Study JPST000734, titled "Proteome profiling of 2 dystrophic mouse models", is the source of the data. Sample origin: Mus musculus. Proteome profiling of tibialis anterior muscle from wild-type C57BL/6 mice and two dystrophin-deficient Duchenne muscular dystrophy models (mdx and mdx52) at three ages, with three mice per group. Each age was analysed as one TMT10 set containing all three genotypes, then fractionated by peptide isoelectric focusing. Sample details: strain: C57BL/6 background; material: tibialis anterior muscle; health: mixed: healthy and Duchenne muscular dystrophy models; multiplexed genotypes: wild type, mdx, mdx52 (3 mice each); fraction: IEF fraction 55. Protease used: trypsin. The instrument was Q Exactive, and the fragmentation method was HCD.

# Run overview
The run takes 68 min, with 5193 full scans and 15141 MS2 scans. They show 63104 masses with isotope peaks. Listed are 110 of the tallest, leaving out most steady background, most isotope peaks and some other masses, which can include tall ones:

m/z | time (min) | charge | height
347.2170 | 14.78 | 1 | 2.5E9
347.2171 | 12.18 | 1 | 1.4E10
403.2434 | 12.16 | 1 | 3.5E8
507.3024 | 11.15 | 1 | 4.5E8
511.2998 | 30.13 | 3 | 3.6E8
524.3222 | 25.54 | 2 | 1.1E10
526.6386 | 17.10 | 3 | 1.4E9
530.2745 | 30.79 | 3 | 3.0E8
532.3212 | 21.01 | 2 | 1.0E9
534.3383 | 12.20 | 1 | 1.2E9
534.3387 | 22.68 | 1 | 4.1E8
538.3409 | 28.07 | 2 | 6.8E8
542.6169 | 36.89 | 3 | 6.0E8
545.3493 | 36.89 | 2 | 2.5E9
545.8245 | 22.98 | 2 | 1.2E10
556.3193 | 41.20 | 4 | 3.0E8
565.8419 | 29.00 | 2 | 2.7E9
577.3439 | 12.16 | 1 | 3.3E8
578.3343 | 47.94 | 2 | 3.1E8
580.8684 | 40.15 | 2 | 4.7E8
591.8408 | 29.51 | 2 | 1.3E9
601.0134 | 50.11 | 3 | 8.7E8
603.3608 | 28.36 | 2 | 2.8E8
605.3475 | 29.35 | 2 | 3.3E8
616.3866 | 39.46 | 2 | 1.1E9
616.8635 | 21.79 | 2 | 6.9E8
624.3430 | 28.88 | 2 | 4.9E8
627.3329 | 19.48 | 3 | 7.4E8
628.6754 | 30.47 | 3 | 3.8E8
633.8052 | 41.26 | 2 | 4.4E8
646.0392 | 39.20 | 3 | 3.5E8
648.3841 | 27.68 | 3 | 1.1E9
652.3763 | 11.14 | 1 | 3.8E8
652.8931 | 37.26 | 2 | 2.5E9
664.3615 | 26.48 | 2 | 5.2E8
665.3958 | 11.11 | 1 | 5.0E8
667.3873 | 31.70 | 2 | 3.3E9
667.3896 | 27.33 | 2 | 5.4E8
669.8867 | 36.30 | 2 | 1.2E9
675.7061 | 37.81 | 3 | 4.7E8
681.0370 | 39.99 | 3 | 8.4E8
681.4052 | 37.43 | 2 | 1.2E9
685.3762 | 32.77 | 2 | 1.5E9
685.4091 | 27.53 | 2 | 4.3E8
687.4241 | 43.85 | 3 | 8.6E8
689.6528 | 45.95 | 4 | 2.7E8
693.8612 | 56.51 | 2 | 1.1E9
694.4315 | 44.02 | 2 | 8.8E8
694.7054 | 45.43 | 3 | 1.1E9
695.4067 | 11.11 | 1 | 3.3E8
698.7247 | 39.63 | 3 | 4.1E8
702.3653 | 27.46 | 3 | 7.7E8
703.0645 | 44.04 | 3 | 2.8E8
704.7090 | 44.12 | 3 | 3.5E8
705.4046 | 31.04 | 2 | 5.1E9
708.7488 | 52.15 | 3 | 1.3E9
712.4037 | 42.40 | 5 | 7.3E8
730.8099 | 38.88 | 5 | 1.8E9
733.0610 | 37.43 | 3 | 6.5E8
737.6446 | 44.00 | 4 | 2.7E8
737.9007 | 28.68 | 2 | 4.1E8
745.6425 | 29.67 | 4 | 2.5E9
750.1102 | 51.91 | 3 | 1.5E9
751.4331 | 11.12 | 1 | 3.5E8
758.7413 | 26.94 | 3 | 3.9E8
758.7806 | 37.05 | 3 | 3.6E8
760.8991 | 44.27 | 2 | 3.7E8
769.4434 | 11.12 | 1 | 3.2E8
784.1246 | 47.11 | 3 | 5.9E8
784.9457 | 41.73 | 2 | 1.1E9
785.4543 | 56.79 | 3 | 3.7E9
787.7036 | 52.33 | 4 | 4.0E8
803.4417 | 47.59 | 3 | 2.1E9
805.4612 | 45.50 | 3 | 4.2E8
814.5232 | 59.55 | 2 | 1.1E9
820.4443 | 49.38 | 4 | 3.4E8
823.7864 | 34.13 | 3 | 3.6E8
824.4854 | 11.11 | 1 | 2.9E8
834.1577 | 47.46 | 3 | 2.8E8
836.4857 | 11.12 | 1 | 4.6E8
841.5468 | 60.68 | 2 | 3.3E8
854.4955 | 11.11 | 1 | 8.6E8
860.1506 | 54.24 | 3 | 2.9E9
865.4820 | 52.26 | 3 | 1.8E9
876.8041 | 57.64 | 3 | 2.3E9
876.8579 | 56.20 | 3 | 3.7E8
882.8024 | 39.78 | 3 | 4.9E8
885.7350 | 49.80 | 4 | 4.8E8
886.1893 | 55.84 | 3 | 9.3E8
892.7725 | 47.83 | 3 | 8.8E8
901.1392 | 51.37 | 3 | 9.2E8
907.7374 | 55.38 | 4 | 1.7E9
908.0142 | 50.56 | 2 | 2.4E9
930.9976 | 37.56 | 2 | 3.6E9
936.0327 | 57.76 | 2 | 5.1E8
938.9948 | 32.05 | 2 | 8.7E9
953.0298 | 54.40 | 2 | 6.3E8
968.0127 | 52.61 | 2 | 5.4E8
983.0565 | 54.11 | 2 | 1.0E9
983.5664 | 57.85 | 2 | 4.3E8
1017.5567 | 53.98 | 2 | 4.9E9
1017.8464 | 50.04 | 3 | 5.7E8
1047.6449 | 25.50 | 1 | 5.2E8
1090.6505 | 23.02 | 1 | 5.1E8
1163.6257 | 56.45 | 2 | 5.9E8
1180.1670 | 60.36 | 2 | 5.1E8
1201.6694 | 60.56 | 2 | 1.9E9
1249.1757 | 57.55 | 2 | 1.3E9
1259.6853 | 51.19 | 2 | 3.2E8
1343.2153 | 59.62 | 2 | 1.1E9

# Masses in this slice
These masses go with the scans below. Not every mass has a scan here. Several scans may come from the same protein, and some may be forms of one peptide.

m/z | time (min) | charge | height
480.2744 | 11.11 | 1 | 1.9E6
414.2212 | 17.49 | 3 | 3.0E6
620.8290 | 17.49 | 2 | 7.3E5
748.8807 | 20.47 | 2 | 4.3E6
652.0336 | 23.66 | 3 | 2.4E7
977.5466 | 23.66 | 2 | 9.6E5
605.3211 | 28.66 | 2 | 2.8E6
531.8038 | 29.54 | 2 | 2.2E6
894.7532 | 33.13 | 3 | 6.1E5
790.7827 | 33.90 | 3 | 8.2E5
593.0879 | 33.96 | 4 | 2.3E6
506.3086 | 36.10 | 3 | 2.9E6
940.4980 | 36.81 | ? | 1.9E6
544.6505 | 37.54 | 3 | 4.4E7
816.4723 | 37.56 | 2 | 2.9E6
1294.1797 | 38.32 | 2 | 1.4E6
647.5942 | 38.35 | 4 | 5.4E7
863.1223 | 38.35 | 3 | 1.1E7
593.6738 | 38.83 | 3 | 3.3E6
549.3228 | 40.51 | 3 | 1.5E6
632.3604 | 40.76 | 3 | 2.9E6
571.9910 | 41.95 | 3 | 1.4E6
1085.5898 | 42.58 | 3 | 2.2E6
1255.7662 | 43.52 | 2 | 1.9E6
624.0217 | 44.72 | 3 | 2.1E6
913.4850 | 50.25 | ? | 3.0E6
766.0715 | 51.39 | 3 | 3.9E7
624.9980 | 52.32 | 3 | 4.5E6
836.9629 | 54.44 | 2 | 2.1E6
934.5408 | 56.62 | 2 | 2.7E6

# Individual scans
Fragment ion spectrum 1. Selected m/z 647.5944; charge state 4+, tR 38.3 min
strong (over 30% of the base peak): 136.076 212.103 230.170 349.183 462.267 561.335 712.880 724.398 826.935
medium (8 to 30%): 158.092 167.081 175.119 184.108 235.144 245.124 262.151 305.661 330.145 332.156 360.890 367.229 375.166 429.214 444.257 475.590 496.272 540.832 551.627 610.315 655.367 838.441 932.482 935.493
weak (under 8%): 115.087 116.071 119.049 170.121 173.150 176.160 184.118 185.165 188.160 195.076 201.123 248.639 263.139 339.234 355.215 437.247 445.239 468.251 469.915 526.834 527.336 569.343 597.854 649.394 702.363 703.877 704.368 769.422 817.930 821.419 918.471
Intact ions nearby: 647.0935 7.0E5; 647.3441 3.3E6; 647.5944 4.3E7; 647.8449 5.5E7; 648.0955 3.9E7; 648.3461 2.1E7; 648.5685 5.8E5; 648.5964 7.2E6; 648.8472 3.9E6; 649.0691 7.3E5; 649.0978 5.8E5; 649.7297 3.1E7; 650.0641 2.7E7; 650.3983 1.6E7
Best candidate: [+229.1629]-HENLK[+229.1629]GGDDLDPNYVLSSR 99%
From: Creatine kinase M-type (Ckm, P07310)
Annotation: y4 462.27, b11^2 826.94, b9^2 712.88, y5 561.34, immonium Y 136.08, whole tag 230.17, int. PN 212.10, y3 349.18, y6 724.40, b5^2 540.83, b3^2 305.66, y1 175.12, b8^2 655.37, b1 367.23, y7 838.44, int. PNY 375.17, b9^3 475.59, b3 610.32, b2 496.27, y1-17 158.09, y8 935.49, b5^3 360.89, y3-17 332.16, y2-17 245.12, b13^2 932.48, int. PN-28 184.11, b11^3 551.63, int. YV-28 235.14, y2 262.15, y4-18 444.26, b11-18^2 817.93, b10^2 769.42, y8^2 468.25, y8-17 918.47, a1 339.23, b9-17^2 704.37, int. LS 201.12, y4-17 445.24, b7^2 597.85, b2^2 248.64, int. YV 263.14, y7-17 821.42, b1^2 184.12, b6^2 569.34, b9-18^2 703.88, b8^3 437.25

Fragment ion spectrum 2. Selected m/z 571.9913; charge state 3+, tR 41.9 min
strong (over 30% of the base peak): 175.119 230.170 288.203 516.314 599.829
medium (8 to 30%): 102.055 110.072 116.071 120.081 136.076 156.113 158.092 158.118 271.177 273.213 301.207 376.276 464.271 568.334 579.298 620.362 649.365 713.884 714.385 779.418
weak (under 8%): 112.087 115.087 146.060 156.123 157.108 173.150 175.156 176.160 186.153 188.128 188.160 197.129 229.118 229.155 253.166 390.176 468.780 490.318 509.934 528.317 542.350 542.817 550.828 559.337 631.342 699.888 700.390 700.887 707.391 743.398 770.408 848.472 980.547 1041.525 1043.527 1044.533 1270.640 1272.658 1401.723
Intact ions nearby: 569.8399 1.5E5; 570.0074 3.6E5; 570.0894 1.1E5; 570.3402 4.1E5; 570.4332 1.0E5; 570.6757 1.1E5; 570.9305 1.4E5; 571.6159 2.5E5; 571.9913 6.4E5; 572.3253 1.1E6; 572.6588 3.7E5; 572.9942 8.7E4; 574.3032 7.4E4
Best candidate: [+229.1629]-AYDK[+229.1629]FDVEIR 99%
From: Intermembrane lipid transfer protein VPS13C (Vps13c, Q8BX70)
Annotation: y2 288.20, whole tag 230.17, y1 175.12, b6^2 599.83, y4 516.31, b3 579.30, immonium F 120.08, b1 301.21, y1-17 158.09, b8^2 iso1 714.39, int. DK[+229.1629]F 620.36, y2-17 271.18, b2 464.27, immonium E 102.06, a1 273.21, y7^2 568.33, immonium Y 136.08, b8^2 713.88, b7^2 649.37, b4^2 468.78, immonium R-17 112.09, y1-18 157.11, int. VE 229.12, y7-18^2 559.34, y5 631.34

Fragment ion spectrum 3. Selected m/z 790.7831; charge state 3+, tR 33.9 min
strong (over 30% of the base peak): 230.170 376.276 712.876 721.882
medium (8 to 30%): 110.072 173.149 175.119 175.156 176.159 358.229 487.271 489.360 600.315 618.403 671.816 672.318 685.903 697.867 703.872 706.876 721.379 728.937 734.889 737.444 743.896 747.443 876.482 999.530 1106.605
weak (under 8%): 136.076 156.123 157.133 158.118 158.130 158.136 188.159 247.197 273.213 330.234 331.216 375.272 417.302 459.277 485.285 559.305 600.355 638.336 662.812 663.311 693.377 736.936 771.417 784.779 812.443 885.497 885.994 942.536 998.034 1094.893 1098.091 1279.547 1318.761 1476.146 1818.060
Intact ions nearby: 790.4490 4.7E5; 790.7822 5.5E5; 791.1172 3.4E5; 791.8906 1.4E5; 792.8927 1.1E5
Best candidate: [+229.1629]-QEIGNLDK[+229.1629]HEELEK[+229.1629] picked at isotope +1 98%
From: Serine palmitoyltransferase 2 (Sptlc2, P97363)
Annotation: whole tag 230.17, y1 376.28, b2 487.27, y7^2 685.90, b1 358.23, b7 999.53, y3 618.40, y5 876.48, immonium H 110.07, y4 747.44, b3 600.36, a2 459.28, b5 771.42, y11^2 iso1 885.99, y11^2 885.50, a1 330.23, parent-17^3 784.78, y13-17^2 998.03

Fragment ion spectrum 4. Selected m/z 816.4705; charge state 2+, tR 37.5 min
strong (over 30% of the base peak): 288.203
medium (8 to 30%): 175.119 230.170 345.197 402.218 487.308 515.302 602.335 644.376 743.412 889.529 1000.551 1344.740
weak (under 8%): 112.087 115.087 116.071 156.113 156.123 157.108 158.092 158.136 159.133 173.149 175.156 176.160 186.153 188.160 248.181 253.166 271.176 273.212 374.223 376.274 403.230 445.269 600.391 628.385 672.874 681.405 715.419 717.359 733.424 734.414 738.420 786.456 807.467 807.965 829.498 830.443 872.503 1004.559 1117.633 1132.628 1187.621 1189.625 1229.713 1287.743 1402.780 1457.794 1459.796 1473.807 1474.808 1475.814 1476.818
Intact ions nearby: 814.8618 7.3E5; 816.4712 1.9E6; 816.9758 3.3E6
Best candidate: [+229.1629]-DGIIDK[+229.1629]EDLR 99%
From: Myosin regulatory light chain 11 (Myl11, P97457)
Annotation: y2 288.20, whole tag 230.17, y1 175.12, b5 743.41, b1 345.20, y5 889.53, b8 1344.74, int. DK[+229.1629]E 602.34, a3 487.31, b3 515.30, y9^2 644.38, b2 402.22, b8^2 672.87, y2-17 271.18, y1-17 158.09, parent-17^2 807.97, y5^2 445.27, parent-18^2 807.47, y3 403.23, y9 1287.74, b4 628.39, int. DK[+229.1629]ED 717.36, immonium R-17 112.09, b7 1229.71, y1-18 157.11, y5-17 872.50, y6 1004.56, y7 1117.63, a2 374.22, a4 600.39, a5 715.42

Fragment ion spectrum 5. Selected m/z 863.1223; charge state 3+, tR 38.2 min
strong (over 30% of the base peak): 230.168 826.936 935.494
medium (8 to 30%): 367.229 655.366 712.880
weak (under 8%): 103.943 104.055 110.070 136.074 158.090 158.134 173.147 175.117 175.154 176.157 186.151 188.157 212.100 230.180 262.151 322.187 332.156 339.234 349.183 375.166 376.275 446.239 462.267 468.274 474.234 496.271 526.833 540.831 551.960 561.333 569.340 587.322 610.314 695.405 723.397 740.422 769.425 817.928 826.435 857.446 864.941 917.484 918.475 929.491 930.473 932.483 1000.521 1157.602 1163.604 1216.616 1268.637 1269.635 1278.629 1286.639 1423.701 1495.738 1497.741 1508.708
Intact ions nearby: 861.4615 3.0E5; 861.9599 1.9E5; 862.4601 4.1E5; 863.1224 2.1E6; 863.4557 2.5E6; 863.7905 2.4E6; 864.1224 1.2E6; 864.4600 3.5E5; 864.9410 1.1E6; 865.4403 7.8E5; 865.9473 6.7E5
Same neutral mass as scan 1, in a different charge state and at about the same time. The peaks in common include scan 1's b11^2, b13^2, y1, y2, y3, y4, y5 and y8.
Best candidate: [+229.1629]-HENLK[+229.1629]GGDDLDPNYVLSSR 99%
From: Creatine kinase M-type (Ckm, P07310)
Annotation: y8 935.49, b11^2 826.94, b9^2 712.88, b8^2 655.37, b1 367.23, y1 175.12, int. PNY 375.17, int. PN 212.10, b3 610.31, b2 496.27, y8-18 917.48, b13^2 932.48, b5^2 540.83, y8-17 918.48, a1 339.23, int. PNYV 474.23, immonium Y 136.07, b4 723.40, y3 349.18, y4 462.27, y10 1163.60, a4 695.41, b11-18^2 817.93, y1-17 158.09, y11 1278.63, b10^2 769.43, y2 262.15, y3-17 332.16, immonium H 110.07, parent-17^3 857.45, a2 468.27, int. PNYVL 587.32, y5 561.33, b6^2 569.34

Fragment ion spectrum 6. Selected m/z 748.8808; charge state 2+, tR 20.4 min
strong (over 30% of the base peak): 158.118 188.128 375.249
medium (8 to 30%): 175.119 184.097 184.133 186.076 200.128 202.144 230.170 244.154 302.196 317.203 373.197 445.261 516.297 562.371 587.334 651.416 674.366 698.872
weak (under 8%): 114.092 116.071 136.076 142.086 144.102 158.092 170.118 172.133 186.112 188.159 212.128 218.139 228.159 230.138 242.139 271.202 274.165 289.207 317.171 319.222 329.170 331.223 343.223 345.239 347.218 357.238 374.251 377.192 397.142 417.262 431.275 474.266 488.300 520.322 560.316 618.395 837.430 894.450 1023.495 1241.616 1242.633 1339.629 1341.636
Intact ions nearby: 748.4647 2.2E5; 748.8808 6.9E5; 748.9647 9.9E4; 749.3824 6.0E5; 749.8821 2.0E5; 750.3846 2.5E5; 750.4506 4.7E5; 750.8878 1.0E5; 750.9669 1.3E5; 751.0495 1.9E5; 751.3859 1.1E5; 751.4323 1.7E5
Best candidate: [+229.1629]-SQAASYGEAK[+100.0160]R 90%
From: Myomesin 2 (Myom2, Q14BI5)
Annotation: whole tag 230.17, y1 175.12, b2 445.26, b3 516.30, b5 674.37, b4 587.33, b1 317.20, b8 1023.50, a2 417.26, a3 488.30, y3 474.27, a1 289.21, b7 894.45, y1-17 158.09, b6 837.43, immonium Y 136.08

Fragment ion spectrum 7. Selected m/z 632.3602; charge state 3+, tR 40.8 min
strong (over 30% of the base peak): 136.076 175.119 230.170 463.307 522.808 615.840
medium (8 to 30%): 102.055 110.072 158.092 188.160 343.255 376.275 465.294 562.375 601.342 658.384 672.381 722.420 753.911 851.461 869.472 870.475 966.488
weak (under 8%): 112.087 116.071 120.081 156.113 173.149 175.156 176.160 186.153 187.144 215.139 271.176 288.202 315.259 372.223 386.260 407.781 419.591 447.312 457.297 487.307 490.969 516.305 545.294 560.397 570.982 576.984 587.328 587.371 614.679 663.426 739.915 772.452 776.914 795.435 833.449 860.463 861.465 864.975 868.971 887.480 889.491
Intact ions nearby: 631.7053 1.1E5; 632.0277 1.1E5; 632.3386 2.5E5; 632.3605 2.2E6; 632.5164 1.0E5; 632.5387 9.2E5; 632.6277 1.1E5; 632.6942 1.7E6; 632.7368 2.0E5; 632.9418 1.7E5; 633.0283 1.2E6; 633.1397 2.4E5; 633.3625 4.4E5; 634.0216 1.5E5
Best candidate: [+229.1629]-LNK[+229.1629]DDEGLYTLR 99%
From: Myomesin 2 (Myom2, Q14BI5)
Annotation: whole tag 230.17, y1 175.12, b5^2 522.81, immonium Y 136.08, b7^2 615.84, y7 851.46, b4^2 465.29, b8^2 672.38, y8 966.49, y6 722.42, y1-17 158.09, b1 343.26, b9^2 753.91, immonium E 102.06, b6^2 587.33, int. TL-28 187.14, a1 315.26, b10-18^2 795.44, y7-18 833.45, y11^2 776.91, y2-17 271.18, int. TL 215.14, y3-17 372.22, immonium R-17 112.09, b2 457.30, y2 288.20, b3^2 407.78

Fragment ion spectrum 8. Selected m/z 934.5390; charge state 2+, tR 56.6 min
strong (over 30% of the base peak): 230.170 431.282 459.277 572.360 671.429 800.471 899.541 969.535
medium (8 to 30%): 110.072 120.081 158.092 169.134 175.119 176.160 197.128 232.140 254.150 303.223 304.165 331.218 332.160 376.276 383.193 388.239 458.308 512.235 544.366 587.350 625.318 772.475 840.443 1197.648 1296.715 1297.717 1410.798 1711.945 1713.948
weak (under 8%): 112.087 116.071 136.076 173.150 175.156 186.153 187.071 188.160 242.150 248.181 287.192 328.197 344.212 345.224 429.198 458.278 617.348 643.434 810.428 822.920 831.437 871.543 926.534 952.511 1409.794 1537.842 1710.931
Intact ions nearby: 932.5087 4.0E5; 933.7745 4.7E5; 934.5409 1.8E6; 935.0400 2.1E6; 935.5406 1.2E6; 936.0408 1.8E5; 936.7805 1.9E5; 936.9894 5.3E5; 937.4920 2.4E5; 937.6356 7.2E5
Best candidate: no peptide assigned

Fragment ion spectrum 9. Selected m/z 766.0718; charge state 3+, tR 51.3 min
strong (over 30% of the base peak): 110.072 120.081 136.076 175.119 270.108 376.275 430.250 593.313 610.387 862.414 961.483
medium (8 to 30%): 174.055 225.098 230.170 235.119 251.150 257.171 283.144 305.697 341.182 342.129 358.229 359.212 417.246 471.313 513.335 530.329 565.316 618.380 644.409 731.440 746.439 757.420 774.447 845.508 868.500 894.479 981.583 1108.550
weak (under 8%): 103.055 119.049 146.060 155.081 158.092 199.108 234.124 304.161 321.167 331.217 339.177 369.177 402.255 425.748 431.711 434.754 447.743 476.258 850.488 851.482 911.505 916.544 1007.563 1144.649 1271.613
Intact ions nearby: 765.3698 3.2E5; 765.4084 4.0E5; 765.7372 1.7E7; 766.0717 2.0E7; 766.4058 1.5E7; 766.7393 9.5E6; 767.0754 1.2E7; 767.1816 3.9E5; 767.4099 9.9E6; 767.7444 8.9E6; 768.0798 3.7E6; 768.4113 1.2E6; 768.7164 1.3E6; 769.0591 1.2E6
Best candidate: [+229.1629]-EAYPGDVFYLHSRLLER picked at isotope +2 90%
From: ATP synthase F(1) complex subunit alpha, mitochondrial (Atp5f1a, Q03265)
Annotation: b3 593.31, b6 862.41, immonium F 120.08, immonium H 110.07, immonium Y 136.08, int. PGD 270.11, b2 430.25, b7 961.48, y1 175.12, whole tag 230.17, b1 359.21, y4 530.33, a3 565.32, b8 1108.55, int. LH 251.15, int. HS 225.10, y3 417.25, a1 331.22, a2 402.26, int. PGDV 369.18, y1-17 158.09, b9 1271.61, int. PG 155.08, y2 304.16

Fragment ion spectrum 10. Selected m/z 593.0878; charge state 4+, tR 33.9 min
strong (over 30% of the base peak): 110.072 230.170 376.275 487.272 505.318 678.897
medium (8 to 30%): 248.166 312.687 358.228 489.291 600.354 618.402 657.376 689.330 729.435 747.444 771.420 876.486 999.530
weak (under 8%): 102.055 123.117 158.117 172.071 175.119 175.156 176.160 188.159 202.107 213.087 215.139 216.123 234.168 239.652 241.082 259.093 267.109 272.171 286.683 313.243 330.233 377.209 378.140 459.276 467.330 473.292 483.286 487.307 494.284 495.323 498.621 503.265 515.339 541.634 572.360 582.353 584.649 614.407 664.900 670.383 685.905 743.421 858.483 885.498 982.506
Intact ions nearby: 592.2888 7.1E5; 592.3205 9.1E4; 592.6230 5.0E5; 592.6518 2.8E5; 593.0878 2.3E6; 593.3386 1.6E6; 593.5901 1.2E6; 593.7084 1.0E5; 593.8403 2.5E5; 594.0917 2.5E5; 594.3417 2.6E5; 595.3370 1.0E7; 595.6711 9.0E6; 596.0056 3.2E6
Best candidate: [+229.1629]-QEIGNLDK[+229.1629]HEELEK[+229.1629] 99%
From: Serine palmitoyltransferase 2 (Sptlc2, P97363)
Annotation: whole tag 230.17, immonium H 110.07, y1 376.28, b2 487.27, y2 505.32, b8^2 678.90, y3 618.40, b5 771.42, y4 747.44, b7 999.53, b1 358.23, b4 657.38, b3 600.35, y5 876.49, y4-18 729.44, y2-18 487.31, b10^3 541.63, b9^3 498.62, int. DK[+229.1629] 473.29, b11^3 584.65, immonium E 102.06, y7^2 685.91, y8^2 743.42, a2 459.28, a1 330.23, int. K[+229.1629]H 495.32, b8-17^2 670.38, int. K[+229.1629]H-28 467.33, int. HE 267.11, int. GN 172.07, b7-17 982.51, y5-18 858.48, y11^2 885.50, int. EE 259.09, int. EE-18 241.08, a3 572.36

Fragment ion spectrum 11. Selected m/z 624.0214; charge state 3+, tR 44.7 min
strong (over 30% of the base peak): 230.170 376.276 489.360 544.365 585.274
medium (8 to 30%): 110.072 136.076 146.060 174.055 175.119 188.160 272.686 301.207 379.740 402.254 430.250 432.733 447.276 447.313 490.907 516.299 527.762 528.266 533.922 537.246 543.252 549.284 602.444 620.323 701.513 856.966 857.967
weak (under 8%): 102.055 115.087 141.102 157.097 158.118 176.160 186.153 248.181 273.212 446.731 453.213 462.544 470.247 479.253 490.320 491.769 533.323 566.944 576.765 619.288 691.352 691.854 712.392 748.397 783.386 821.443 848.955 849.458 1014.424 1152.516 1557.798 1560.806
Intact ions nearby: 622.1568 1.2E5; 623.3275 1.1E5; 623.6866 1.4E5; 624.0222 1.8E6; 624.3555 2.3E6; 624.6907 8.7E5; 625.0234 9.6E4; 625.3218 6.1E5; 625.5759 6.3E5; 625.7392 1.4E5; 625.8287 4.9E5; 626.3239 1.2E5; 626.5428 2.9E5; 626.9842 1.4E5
Best candidate: [+229.1629]-AEW[+3.9949]YRDDVLLK[+229.1629] 90%
From: Myomesin 2 (Myom2, Q14BI5)
Annotation: whole tag 230.17, y1 376.28, b7^2 585.27, y2 489.36, y4 701.51, y3 602.44, b1 301.21, immonium Y 136.08, b3 620.32, b2 430.25, a2 402.25, b6^2 iso1 528.27, b6^2 527.76, b7-17 1152.52, a1 273.21, b5^2 470.25, b9^2 iso1 691.85, y9-17^2 712.39, b4 783.39, b9^2 691.35, b7-17^2 576.77, immonium E 102.06

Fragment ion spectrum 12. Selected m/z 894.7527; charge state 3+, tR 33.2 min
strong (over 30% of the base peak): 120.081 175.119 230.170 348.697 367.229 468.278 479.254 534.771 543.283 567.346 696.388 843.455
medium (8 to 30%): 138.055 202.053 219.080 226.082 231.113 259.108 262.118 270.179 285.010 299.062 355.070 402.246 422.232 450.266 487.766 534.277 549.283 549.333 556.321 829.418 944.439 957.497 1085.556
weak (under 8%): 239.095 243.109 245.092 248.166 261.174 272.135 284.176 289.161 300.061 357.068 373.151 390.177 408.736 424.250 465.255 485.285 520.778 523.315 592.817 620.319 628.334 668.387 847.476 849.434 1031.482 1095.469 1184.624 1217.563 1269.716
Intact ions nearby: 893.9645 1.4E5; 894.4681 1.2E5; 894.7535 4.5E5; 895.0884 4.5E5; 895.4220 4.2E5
Best candidate: [+229.1629]-HTVEFNQVAM[+15.9949]ANSDGSEAM[+15.9949]LNR 99%
From: CCR4-NOT transcription complex subunit 6-like (Cnot6l, Q8VEG6)
Annotation: b7^2 543.28, b4 696.39, b4^2 348.70, b6^2 479.25, immonium F 120.08, whole tag 230.17, b3 567.35, b1 367.23, y1 175.12, b2 468.28, b7-17^2 534.77, b5 843.46, b6 957.50, b5^2 422.23, y8-64 829.42, y3 402.25, b7 1085.56, int. AM[+15.9949] 219.08, b7-18^2 534.28, int. FN 262.12, y5-64 556.32, b2-18 450.27, b3-18 549.33, y9-64 944.44, y4 549.28, b8 1184.62, y10-64 1031.48, int. NQ 243.11, b8^2 592.82, y2 289.16, y4-64 485.29, y2-17 272.14, b3^2 284.18, int. FNQ 390.18, y5 620.32, b9^2 628.33, y10 1095.47

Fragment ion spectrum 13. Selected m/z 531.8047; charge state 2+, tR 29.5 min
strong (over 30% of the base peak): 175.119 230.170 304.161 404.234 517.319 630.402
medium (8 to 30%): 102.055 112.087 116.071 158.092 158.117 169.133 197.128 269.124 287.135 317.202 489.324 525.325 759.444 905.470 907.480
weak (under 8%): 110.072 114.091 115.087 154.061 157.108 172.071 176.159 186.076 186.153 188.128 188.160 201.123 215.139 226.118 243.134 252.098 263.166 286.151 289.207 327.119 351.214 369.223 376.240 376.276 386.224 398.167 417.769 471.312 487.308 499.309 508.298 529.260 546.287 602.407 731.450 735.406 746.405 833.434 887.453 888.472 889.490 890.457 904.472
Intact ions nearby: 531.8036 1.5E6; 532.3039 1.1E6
Best candidate: [+229.1629]-SSILEER 99%
From: ATP synthase F(1) complex subunit alpha, mitochondrial (Atp5f1a, Q03265)
Annotation: y1 175.12, y2 304.16, b3 517.32, whole tag 230.17, b4 630.40, b2 404.23, b5 759.44, y1-17 158.09, a3 489.32, immonium E 102.06, y2-17 287.14, b1 317.20, immonium R-17 112.09, a5 731.45, y2-18 286.15, b3-18 499.31, int. LE 243.13, a4 602.41, a1 289.21, b2-18 386.22, a2 376.24, y6 746.41, y1-18 157.11, y4 546.29, int. LE-28 215.14, int. SI 201.12, y4-17 529.26

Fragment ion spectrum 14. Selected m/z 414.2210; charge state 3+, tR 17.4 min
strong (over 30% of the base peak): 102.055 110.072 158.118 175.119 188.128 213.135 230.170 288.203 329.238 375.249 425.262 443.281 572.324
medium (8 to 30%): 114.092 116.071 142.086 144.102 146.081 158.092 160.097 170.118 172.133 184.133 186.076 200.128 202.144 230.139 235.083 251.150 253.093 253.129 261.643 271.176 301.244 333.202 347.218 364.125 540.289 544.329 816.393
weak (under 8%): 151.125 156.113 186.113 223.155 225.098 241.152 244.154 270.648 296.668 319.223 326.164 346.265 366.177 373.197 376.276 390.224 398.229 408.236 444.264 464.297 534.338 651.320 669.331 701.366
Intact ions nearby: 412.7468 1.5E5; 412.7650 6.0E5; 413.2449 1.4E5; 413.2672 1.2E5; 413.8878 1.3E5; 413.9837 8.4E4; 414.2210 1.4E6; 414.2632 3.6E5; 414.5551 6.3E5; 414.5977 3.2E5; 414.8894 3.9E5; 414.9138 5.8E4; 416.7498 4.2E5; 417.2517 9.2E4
Best candidate: [+229.1629]-VNEEDHLR 99%
From: Creatine kinase M-type (Ckm, P07310)
Annotation: immonium H 110.07, y1 175.12, immonium E 102.06, b2 443.28, whole tag 230.17, b1 329.24, y3 425.26, y2 288.20, y3^2 213.14, b3 572.32, a1 301.24, a3 544.33, y4 540.29, int. DH 253.09, int. HL 251.15, b5 816.39, y2-17 271.18, y4-18^2 261.64, y1-17 158.09, y5-18^2 326.16, int. HL-28 223.16, y5-18 651.32, y4^2 270.65, y5 669.33, int. DHL 366.18, b4 701.37, int. DH-28 225.10, y3-17 408.24

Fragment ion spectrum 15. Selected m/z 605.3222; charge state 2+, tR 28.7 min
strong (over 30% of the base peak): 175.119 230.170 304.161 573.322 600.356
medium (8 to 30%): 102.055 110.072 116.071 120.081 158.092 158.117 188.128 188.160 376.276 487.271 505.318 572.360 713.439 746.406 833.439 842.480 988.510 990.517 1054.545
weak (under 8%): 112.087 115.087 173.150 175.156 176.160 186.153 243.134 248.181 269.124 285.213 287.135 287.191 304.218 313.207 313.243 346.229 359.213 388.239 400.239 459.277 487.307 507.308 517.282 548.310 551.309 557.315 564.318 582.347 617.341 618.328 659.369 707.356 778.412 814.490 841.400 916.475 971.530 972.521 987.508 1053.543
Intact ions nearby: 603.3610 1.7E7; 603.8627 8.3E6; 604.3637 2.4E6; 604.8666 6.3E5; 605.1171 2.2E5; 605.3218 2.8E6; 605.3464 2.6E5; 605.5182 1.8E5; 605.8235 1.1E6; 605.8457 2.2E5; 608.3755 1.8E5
Relative to scan 13, the neutral mass is about 147.03 Da heavier. The peaks in common include scan 13's y1, y2 and y6.
Best candidate: [+229.1629]-M[+15.9949]SSILEER 99%
From: ATP synthase F(1) complex subunit alpha, mitochondrial (Atp5f1a, Q03265)
Annotation: whole tag 230.17, parent-64^2 573.32, y2 304.16, y1 175.12, b4-64 600.36, b6-64 842.48, b5-64 713.44, b3-64 487.27, y1-17 158.09, immonium E 102.06, y7 833.44, y6 746.41, y2-17 287.14, b7-64 971.53, immonium R-17 112.09, b2-64 400.24, y5 659.37

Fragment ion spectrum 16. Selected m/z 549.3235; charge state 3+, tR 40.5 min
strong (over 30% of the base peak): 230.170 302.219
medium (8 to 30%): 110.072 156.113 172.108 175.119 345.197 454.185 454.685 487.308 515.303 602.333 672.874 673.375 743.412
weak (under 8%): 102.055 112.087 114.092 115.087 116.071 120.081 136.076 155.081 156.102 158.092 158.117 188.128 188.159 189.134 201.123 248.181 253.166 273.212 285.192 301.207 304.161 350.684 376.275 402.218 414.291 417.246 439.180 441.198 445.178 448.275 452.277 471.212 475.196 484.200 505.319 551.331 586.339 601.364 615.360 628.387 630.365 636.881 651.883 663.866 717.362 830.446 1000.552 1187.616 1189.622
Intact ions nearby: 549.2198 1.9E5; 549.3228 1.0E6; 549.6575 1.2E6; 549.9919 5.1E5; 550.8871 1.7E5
Compared with scan 4, the neutral mass is about 14.02 Da heavier. Recurring here: that scan's b1, b2, b3, b4, b5 and b8^2. Moved by the same mass, divided by the ion's charge: scan 4's y1 to 189.13, y2 to 302.22, y3 to 417.25, y5^2 to 452.28.
Best candidate: [+229.1629]-DGIIDK[+229.1629]EDLR[+14.0157] 85%
From: Myosin regulatory light chain 11 (Myl11, P97457)
Annotation: y2 302.22, whole tag 230.17, b8^2 iso1 673.38, y1-17 172.11, b8^2 672.87, b3 515.30, b5 743.41, int. DK[+229.1629]E 602.33, a3 487.31, b1 345.20, b2 402.22, y2-17 285.19, y3 417.25, y6-18 1000.55, b7^2 615.36, y5^2 452.28, int. DK[+229.1629]ED 717.36, b4 628.39, y1 189.13, immonium E 102.06, b8-18^2 663.87

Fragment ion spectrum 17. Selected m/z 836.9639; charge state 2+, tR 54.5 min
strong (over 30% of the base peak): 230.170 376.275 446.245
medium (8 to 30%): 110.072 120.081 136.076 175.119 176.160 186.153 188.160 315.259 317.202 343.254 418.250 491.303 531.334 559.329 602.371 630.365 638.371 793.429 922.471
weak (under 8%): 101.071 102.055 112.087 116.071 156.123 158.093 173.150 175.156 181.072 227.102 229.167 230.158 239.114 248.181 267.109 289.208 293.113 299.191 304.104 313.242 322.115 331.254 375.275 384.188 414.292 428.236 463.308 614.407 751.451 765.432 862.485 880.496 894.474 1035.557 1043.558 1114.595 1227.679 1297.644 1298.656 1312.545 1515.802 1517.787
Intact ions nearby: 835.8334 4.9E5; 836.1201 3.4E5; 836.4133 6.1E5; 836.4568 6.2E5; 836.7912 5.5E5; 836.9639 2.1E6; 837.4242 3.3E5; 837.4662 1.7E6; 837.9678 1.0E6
Best candidate: [+229.1629]-SELAYEIFDK[+229.1629] 99%
From: Myomesin 2 (Myom2, Q14BI5)
Annotation: whole tag 230.17, y1 376.28, b2 446.25, b4 630.37, b6 922.47, b3 559.33, b5 793.43, b1 317.20, y3 638.37, a2 418.25, immonium F 120.08, y2 491.30, a4 602.37, immonium Y 136.08, a3 531.33, y5 880.50, y4 751.45, a1 289.21, b9 iso1 1298.66, int. YE 293.11, b9 1297.64, y6 1043.56, b7 1035.56, a6 894.47, y7 1114.60, y8 1227.68, immonium E 102.06, a5 765.43, b2-18 428.24, y5-18 862.49

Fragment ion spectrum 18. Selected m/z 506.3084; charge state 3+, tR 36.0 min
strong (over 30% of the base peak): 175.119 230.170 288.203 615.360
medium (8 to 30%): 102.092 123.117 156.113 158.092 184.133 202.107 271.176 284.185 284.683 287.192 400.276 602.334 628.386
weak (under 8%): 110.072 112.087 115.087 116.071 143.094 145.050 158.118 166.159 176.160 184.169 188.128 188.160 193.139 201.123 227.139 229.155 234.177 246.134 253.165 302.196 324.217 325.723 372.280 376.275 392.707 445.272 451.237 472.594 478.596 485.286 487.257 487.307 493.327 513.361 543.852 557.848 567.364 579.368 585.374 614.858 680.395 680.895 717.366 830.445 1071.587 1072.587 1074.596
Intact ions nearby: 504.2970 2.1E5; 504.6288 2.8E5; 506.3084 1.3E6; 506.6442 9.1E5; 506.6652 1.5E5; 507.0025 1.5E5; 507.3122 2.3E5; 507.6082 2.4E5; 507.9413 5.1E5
Compared with scan 4, this peptide measures about 115.02 Da lighter. Recurring here: scan 4's y1, y2 and y5^2. Moved by the same mass, divided by the ion's charge: that scan's b2 to 287.19 (b1 here), b3 to 400.28 (b2 here), b4 to 513.36 (b3 here), b5 to 628.39 (b4 here), b8^2 to 615.36 (b7^2 here).
Best candidate: [+229.1629]-GIIDK[+229.1629]EDLR 99%
From: Myosin regulatory light chain 11 (Myl11, P97457)
Annotation: y2 288.20, y1 175.12, b7^2 615.36, whole tag 230.17, b4 628.39, int. DK[+229.1629]E 602.33, b2 400.28, y2-17 271.18, b1 287.19, y1-17 158.09, a2 372.28, int. K[+229.1629]E 487.31, b3 513.36, b6^2 557.85, immonium R-17 112.09, b5^2 493.33, y5^2 445.27, int. DK[+229.1629]ED 717.37

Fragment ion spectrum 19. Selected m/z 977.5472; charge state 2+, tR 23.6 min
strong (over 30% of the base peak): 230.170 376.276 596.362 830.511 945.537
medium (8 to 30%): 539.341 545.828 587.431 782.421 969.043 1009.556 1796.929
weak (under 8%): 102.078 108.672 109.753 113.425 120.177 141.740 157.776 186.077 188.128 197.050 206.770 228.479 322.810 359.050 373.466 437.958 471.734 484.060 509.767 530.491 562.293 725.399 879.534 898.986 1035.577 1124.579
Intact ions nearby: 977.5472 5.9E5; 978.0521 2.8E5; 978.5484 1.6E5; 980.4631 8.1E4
Best candidate: [+229.1629]-K[+229.1629]QDDVQGEGYK[+229.1629] 99%
From: Ankyrin 3, epithelial (Ank3, S4R2S8)
Annotation: whole tag 230.17, b3 830.51, y1 376.28, b4 945.54, y3 596.36, y7 1009.56, b1 587.43, y5 782.42, y2 539.34, parent-17^2 969.04, y4 725.40, y8 1124.58

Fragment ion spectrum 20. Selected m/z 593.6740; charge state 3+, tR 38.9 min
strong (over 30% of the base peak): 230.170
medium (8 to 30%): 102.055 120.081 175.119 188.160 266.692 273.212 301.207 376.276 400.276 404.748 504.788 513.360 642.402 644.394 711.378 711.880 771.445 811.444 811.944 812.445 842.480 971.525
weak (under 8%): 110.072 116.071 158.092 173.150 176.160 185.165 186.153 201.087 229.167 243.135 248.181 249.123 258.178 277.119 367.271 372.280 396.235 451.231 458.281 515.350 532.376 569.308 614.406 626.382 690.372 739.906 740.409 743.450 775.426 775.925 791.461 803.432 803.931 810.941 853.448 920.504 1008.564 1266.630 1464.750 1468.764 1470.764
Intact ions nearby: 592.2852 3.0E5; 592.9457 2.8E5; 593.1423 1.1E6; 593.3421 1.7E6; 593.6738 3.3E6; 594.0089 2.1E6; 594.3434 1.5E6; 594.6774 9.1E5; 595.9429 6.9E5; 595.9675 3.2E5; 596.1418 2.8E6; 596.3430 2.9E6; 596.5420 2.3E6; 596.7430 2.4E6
Best candidate: [+229.1629]-AVLEEAEFQ[+0.9840]RK[+229.1629] 99%
From: Myomesin 2 (Myom2, Q14BI5)
Annotation: whole tag 230.17, y1 376.28, b1 301.21, b2 400.28, b4 642.40, b5 771.45, immonium F 120.08, y4^2 404.75, b3 513.36, y6^2 504.79, immonium E 102.06, y2^2 266.69, a1 273.21, y3-17 644.39, b6 842.48, b7 971.53, y4-17 791.46, a2 372.28, y2-17 515.35, y7^2 569.31, y9^2 690.37, int. EA 201.09, y10^2 iso1 740.41, int. LE 243.14, a5 743.45, y10^2 739.91, int. EF-28 249.12, a4 614.41, y4-17^2 396.24, int. EF 277.12, y6 1008.56, y2 532.38, y5-17 920.50, y2-17^2 258.18

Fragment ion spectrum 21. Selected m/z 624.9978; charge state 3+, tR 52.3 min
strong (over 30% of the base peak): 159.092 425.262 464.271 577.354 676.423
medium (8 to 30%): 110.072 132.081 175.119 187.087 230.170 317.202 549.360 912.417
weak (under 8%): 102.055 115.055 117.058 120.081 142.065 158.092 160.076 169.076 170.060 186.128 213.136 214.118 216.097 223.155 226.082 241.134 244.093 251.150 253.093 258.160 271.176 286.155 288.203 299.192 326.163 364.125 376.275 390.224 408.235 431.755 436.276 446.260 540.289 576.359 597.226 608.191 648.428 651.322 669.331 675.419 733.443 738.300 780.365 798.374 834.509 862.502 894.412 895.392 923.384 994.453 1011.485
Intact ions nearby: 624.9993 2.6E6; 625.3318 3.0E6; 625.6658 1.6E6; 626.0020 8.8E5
Relative to scan 14, the neutral mass is about 632.33 Da heavier. Recurring here: that scan's y1, y2, y3, y3^2, y4 and y5.
Best candidate: [+229.1629]-SFLVWVNEEDHLR 99%
From: Creatine kinase M-type (Ckm, P07310)
Annotation: immonium W 159.09, b3 577.35, b4 676.42, b2 464.27, y3 425.26, y1 175.12, a3 549.36, b1 317.20, y7 912.42, immonium H 110.07, whole tag 230.17, a2 436.28, a4 648.43, y2 288.20, y4 540.29, b5 862.50, y7-17 895.39, y5 669.33, int. VW-28 258.16, y8 1011.49, y6 798.37, b2-18 446.26, int. HL 251.15, y1-17 158.09, int. NE-18 226.08, a5 834.51, y3-17 408.24, immonium E 102.06, int. VW 286.16, y6-18 780.37, immonium F 120.08, int. DH 253.09, y3^2 213.14, y5-18 651.32, int. VN 214.12, int. NE 244.09, int. NE-28 216.10, int. HL-28 223.16, y2-17 271.18, y5-18^2 326.16, y8-17 994.45, y7-18 894.41

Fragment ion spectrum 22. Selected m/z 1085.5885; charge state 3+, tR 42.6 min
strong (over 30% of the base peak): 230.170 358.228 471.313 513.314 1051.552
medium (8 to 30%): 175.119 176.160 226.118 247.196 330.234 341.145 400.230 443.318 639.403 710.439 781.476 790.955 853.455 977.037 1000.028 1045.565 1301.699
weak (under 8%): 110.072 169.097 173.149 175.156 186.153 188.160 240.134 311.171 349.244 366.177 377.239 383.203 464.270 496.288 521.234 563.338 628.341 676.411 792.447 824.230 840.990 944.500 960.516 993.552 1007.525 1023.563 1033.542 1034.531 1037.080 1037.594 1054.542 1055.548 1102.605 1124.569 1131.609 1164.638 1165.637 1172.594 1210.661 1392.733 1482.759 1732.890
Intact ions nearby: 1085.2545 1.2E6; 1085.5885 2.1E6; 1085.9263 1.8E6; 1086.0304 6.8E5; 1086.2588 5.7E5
Best candidate: [+229.1629]-QLPAAAPDK[+229.1629]TEVTGDHIPTPQDLPQR picked at isotope +1 90%
From: cAMP-regulated phosphoprotein 19 (Arpp19, P56212)
Annotation: b1 358.23, y4 513.31, b2 471.31, whole tag 230.17, y9 1051.55, a1 330.23, b15^2 977.04, a2 443.32, y3 400.23, y1 175.12, y11 1301.70, b5 710.44, b11^2 790.96, b16^2 1045.57, int. PQ 226.12, int. PQD 341.15, b4 639.40, b6 781.48, y7 853.46, b8 993.55, y3-17 383.20, int. PAA 240.13, y9-17 1034.53, y5 628.34, y9-18 1033.54, y10 iso1 1165.64, int. PA 169.10, y10 1164.64, int. PAAA 311.17, y4-17 496.29, int. DHI 366.18, immonium H 110.07

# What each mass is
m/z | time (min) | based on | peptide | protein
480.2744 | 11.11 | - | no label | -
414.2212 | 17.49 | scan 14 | [+229.1629]-VNEEDHLR | Ckm
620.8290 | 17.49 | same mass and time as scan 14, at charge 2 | [+229.1629]-VNEEDHLR | Ckm
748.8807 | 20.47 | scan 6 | [+229.1629]-SQAASYGEAK[+100.0160]R | Myom2
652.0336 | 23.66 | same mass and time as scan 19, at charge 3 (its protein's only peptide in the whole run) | [+229.1629]-K[+229.1629]QDDVQGEGYK[+229.1629] | Ank3 (rests on one peptide)
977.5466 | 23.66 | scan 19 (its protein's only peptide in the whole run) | [+229.1629]-K[+229.1629]QDDVQGEGYK[+229.1629] | Ank3 (rests on one peptide)
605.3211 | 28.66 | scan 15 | [+229.1629]-M[+15.9949]SSILEER | Atp5f1a
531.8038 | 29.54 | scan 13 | [+229.1629]-SSILEER | Atp5f1a
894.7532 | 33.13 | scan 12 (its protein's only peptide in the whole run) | [+229.1629]-HTVEFNQVAM[+15.9949]ANSDGSEAM[+15.9949]LNR | Cnot6l (rests on one peptide)
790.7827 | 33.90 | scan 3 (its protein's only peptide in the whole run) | [+229.1629]-QEIGNLDK[+229.1629]HEELEK[+229.1629] picked at isotope +1 | Sptlc2 (rests on one peptide)
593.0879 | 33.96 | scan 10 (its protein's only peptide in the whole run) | [+229.1629]-QEIGNLDK[+229.1629]HEELEK[+229.1629] | Sptlc2 (rests on one peptide)
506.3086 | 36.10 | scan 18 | [+229.1629]-GIIDK[+229.1629]EDLR | Myl11
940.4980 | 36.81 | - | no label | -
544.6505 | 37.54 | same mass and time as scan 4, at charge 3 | [+229.1629]-DGIIDK[+229.1629]EDLR | Myl11
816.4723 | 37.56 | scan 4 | [+229.1629]-DGIIDK[+229.1629]EDLR | Myl11
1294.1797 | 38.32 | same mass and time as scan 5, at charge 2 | [+229.1629]-HENLK[+229.1629]GGDDLDPNYVLSSR | Ckm
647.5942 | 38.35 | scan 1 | [+229.1629]-HENLK[+229.1629]GGDDLDPNYVLSSR | Ckm
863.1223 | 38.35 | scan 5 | [+229.1629]-HENLK[+229.1629]GGDDLDPNYVLSSR | Ckm
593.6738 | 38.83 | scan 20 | [+229.1629]-AVLEEAEFQ[+0.9840]RK[+229.1629] | Myom2
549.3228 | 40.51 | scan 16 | [+229.1629]-DGIIDK[+229.1629]EDLR[+14.0157] | Myl11
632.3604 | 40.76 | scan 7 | [+229.1629]-LNK[+229.1629]DDEGLYTLR | Myom2
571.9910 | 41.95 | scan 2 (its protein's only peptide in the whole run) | [+229.1629]-AYDK[+229.1629]FDVEIR | Vps13c (rests on one peptide)
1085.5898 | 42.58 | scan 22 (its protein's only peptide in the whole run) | [+229.1629]-QLPAAAPDK[+229.1629]TEVTGDHIPTPQDLPQR picked at isotope +1 | Arpp19 (rests on one peptide)
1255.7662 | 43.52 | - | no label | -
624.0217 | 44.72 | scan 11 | [+229.1629]-AEW[+3.9949]YRDDVLLK[+229.1629] | Myom2
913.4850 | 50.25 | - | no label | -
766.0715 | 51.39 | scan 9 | [+229.1629]-EAYPGDVFYLHSRLLER picked at isotope +2 | Atp5f1a
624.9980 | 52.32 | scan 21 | [+229.1629]-SFLVWVNEEDHLR | Ckm
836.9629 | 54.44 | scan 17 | [+229.1629]-SELAYEIFDK[+229.1629] | Myom2
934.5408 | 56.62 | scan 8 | no label | -

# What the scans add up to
- Scans 1, 5, 14 and 21: 3 peptides of Creatine kinase M-type (Ckm, P07310). These scans cover residues 112-130 and 224-236 of its 381 residues.
- Scans 4, 16 and 18: 2 peptides of Myosin regulatory light chain 11 (Myl11, P97457). These scans cover residues 42-51 of its 169 residues.
- Scans 6, 7, 11, 17 and 20: 5 peptides of Myomesin 2 (Myom2, Q14BI5). These scans cover residues 91-101, 314-324, 345-356, 1020-1029 and 1112-1122 of its 1463 residues.
- Scans 9, 13 and 15: 3 peptides of ATP synthase F(1) complex subunit alpha, mitochondrial (Atp5f1a, Q03265). These scans cover residues 51-58 and 335-351 of its 553 residues.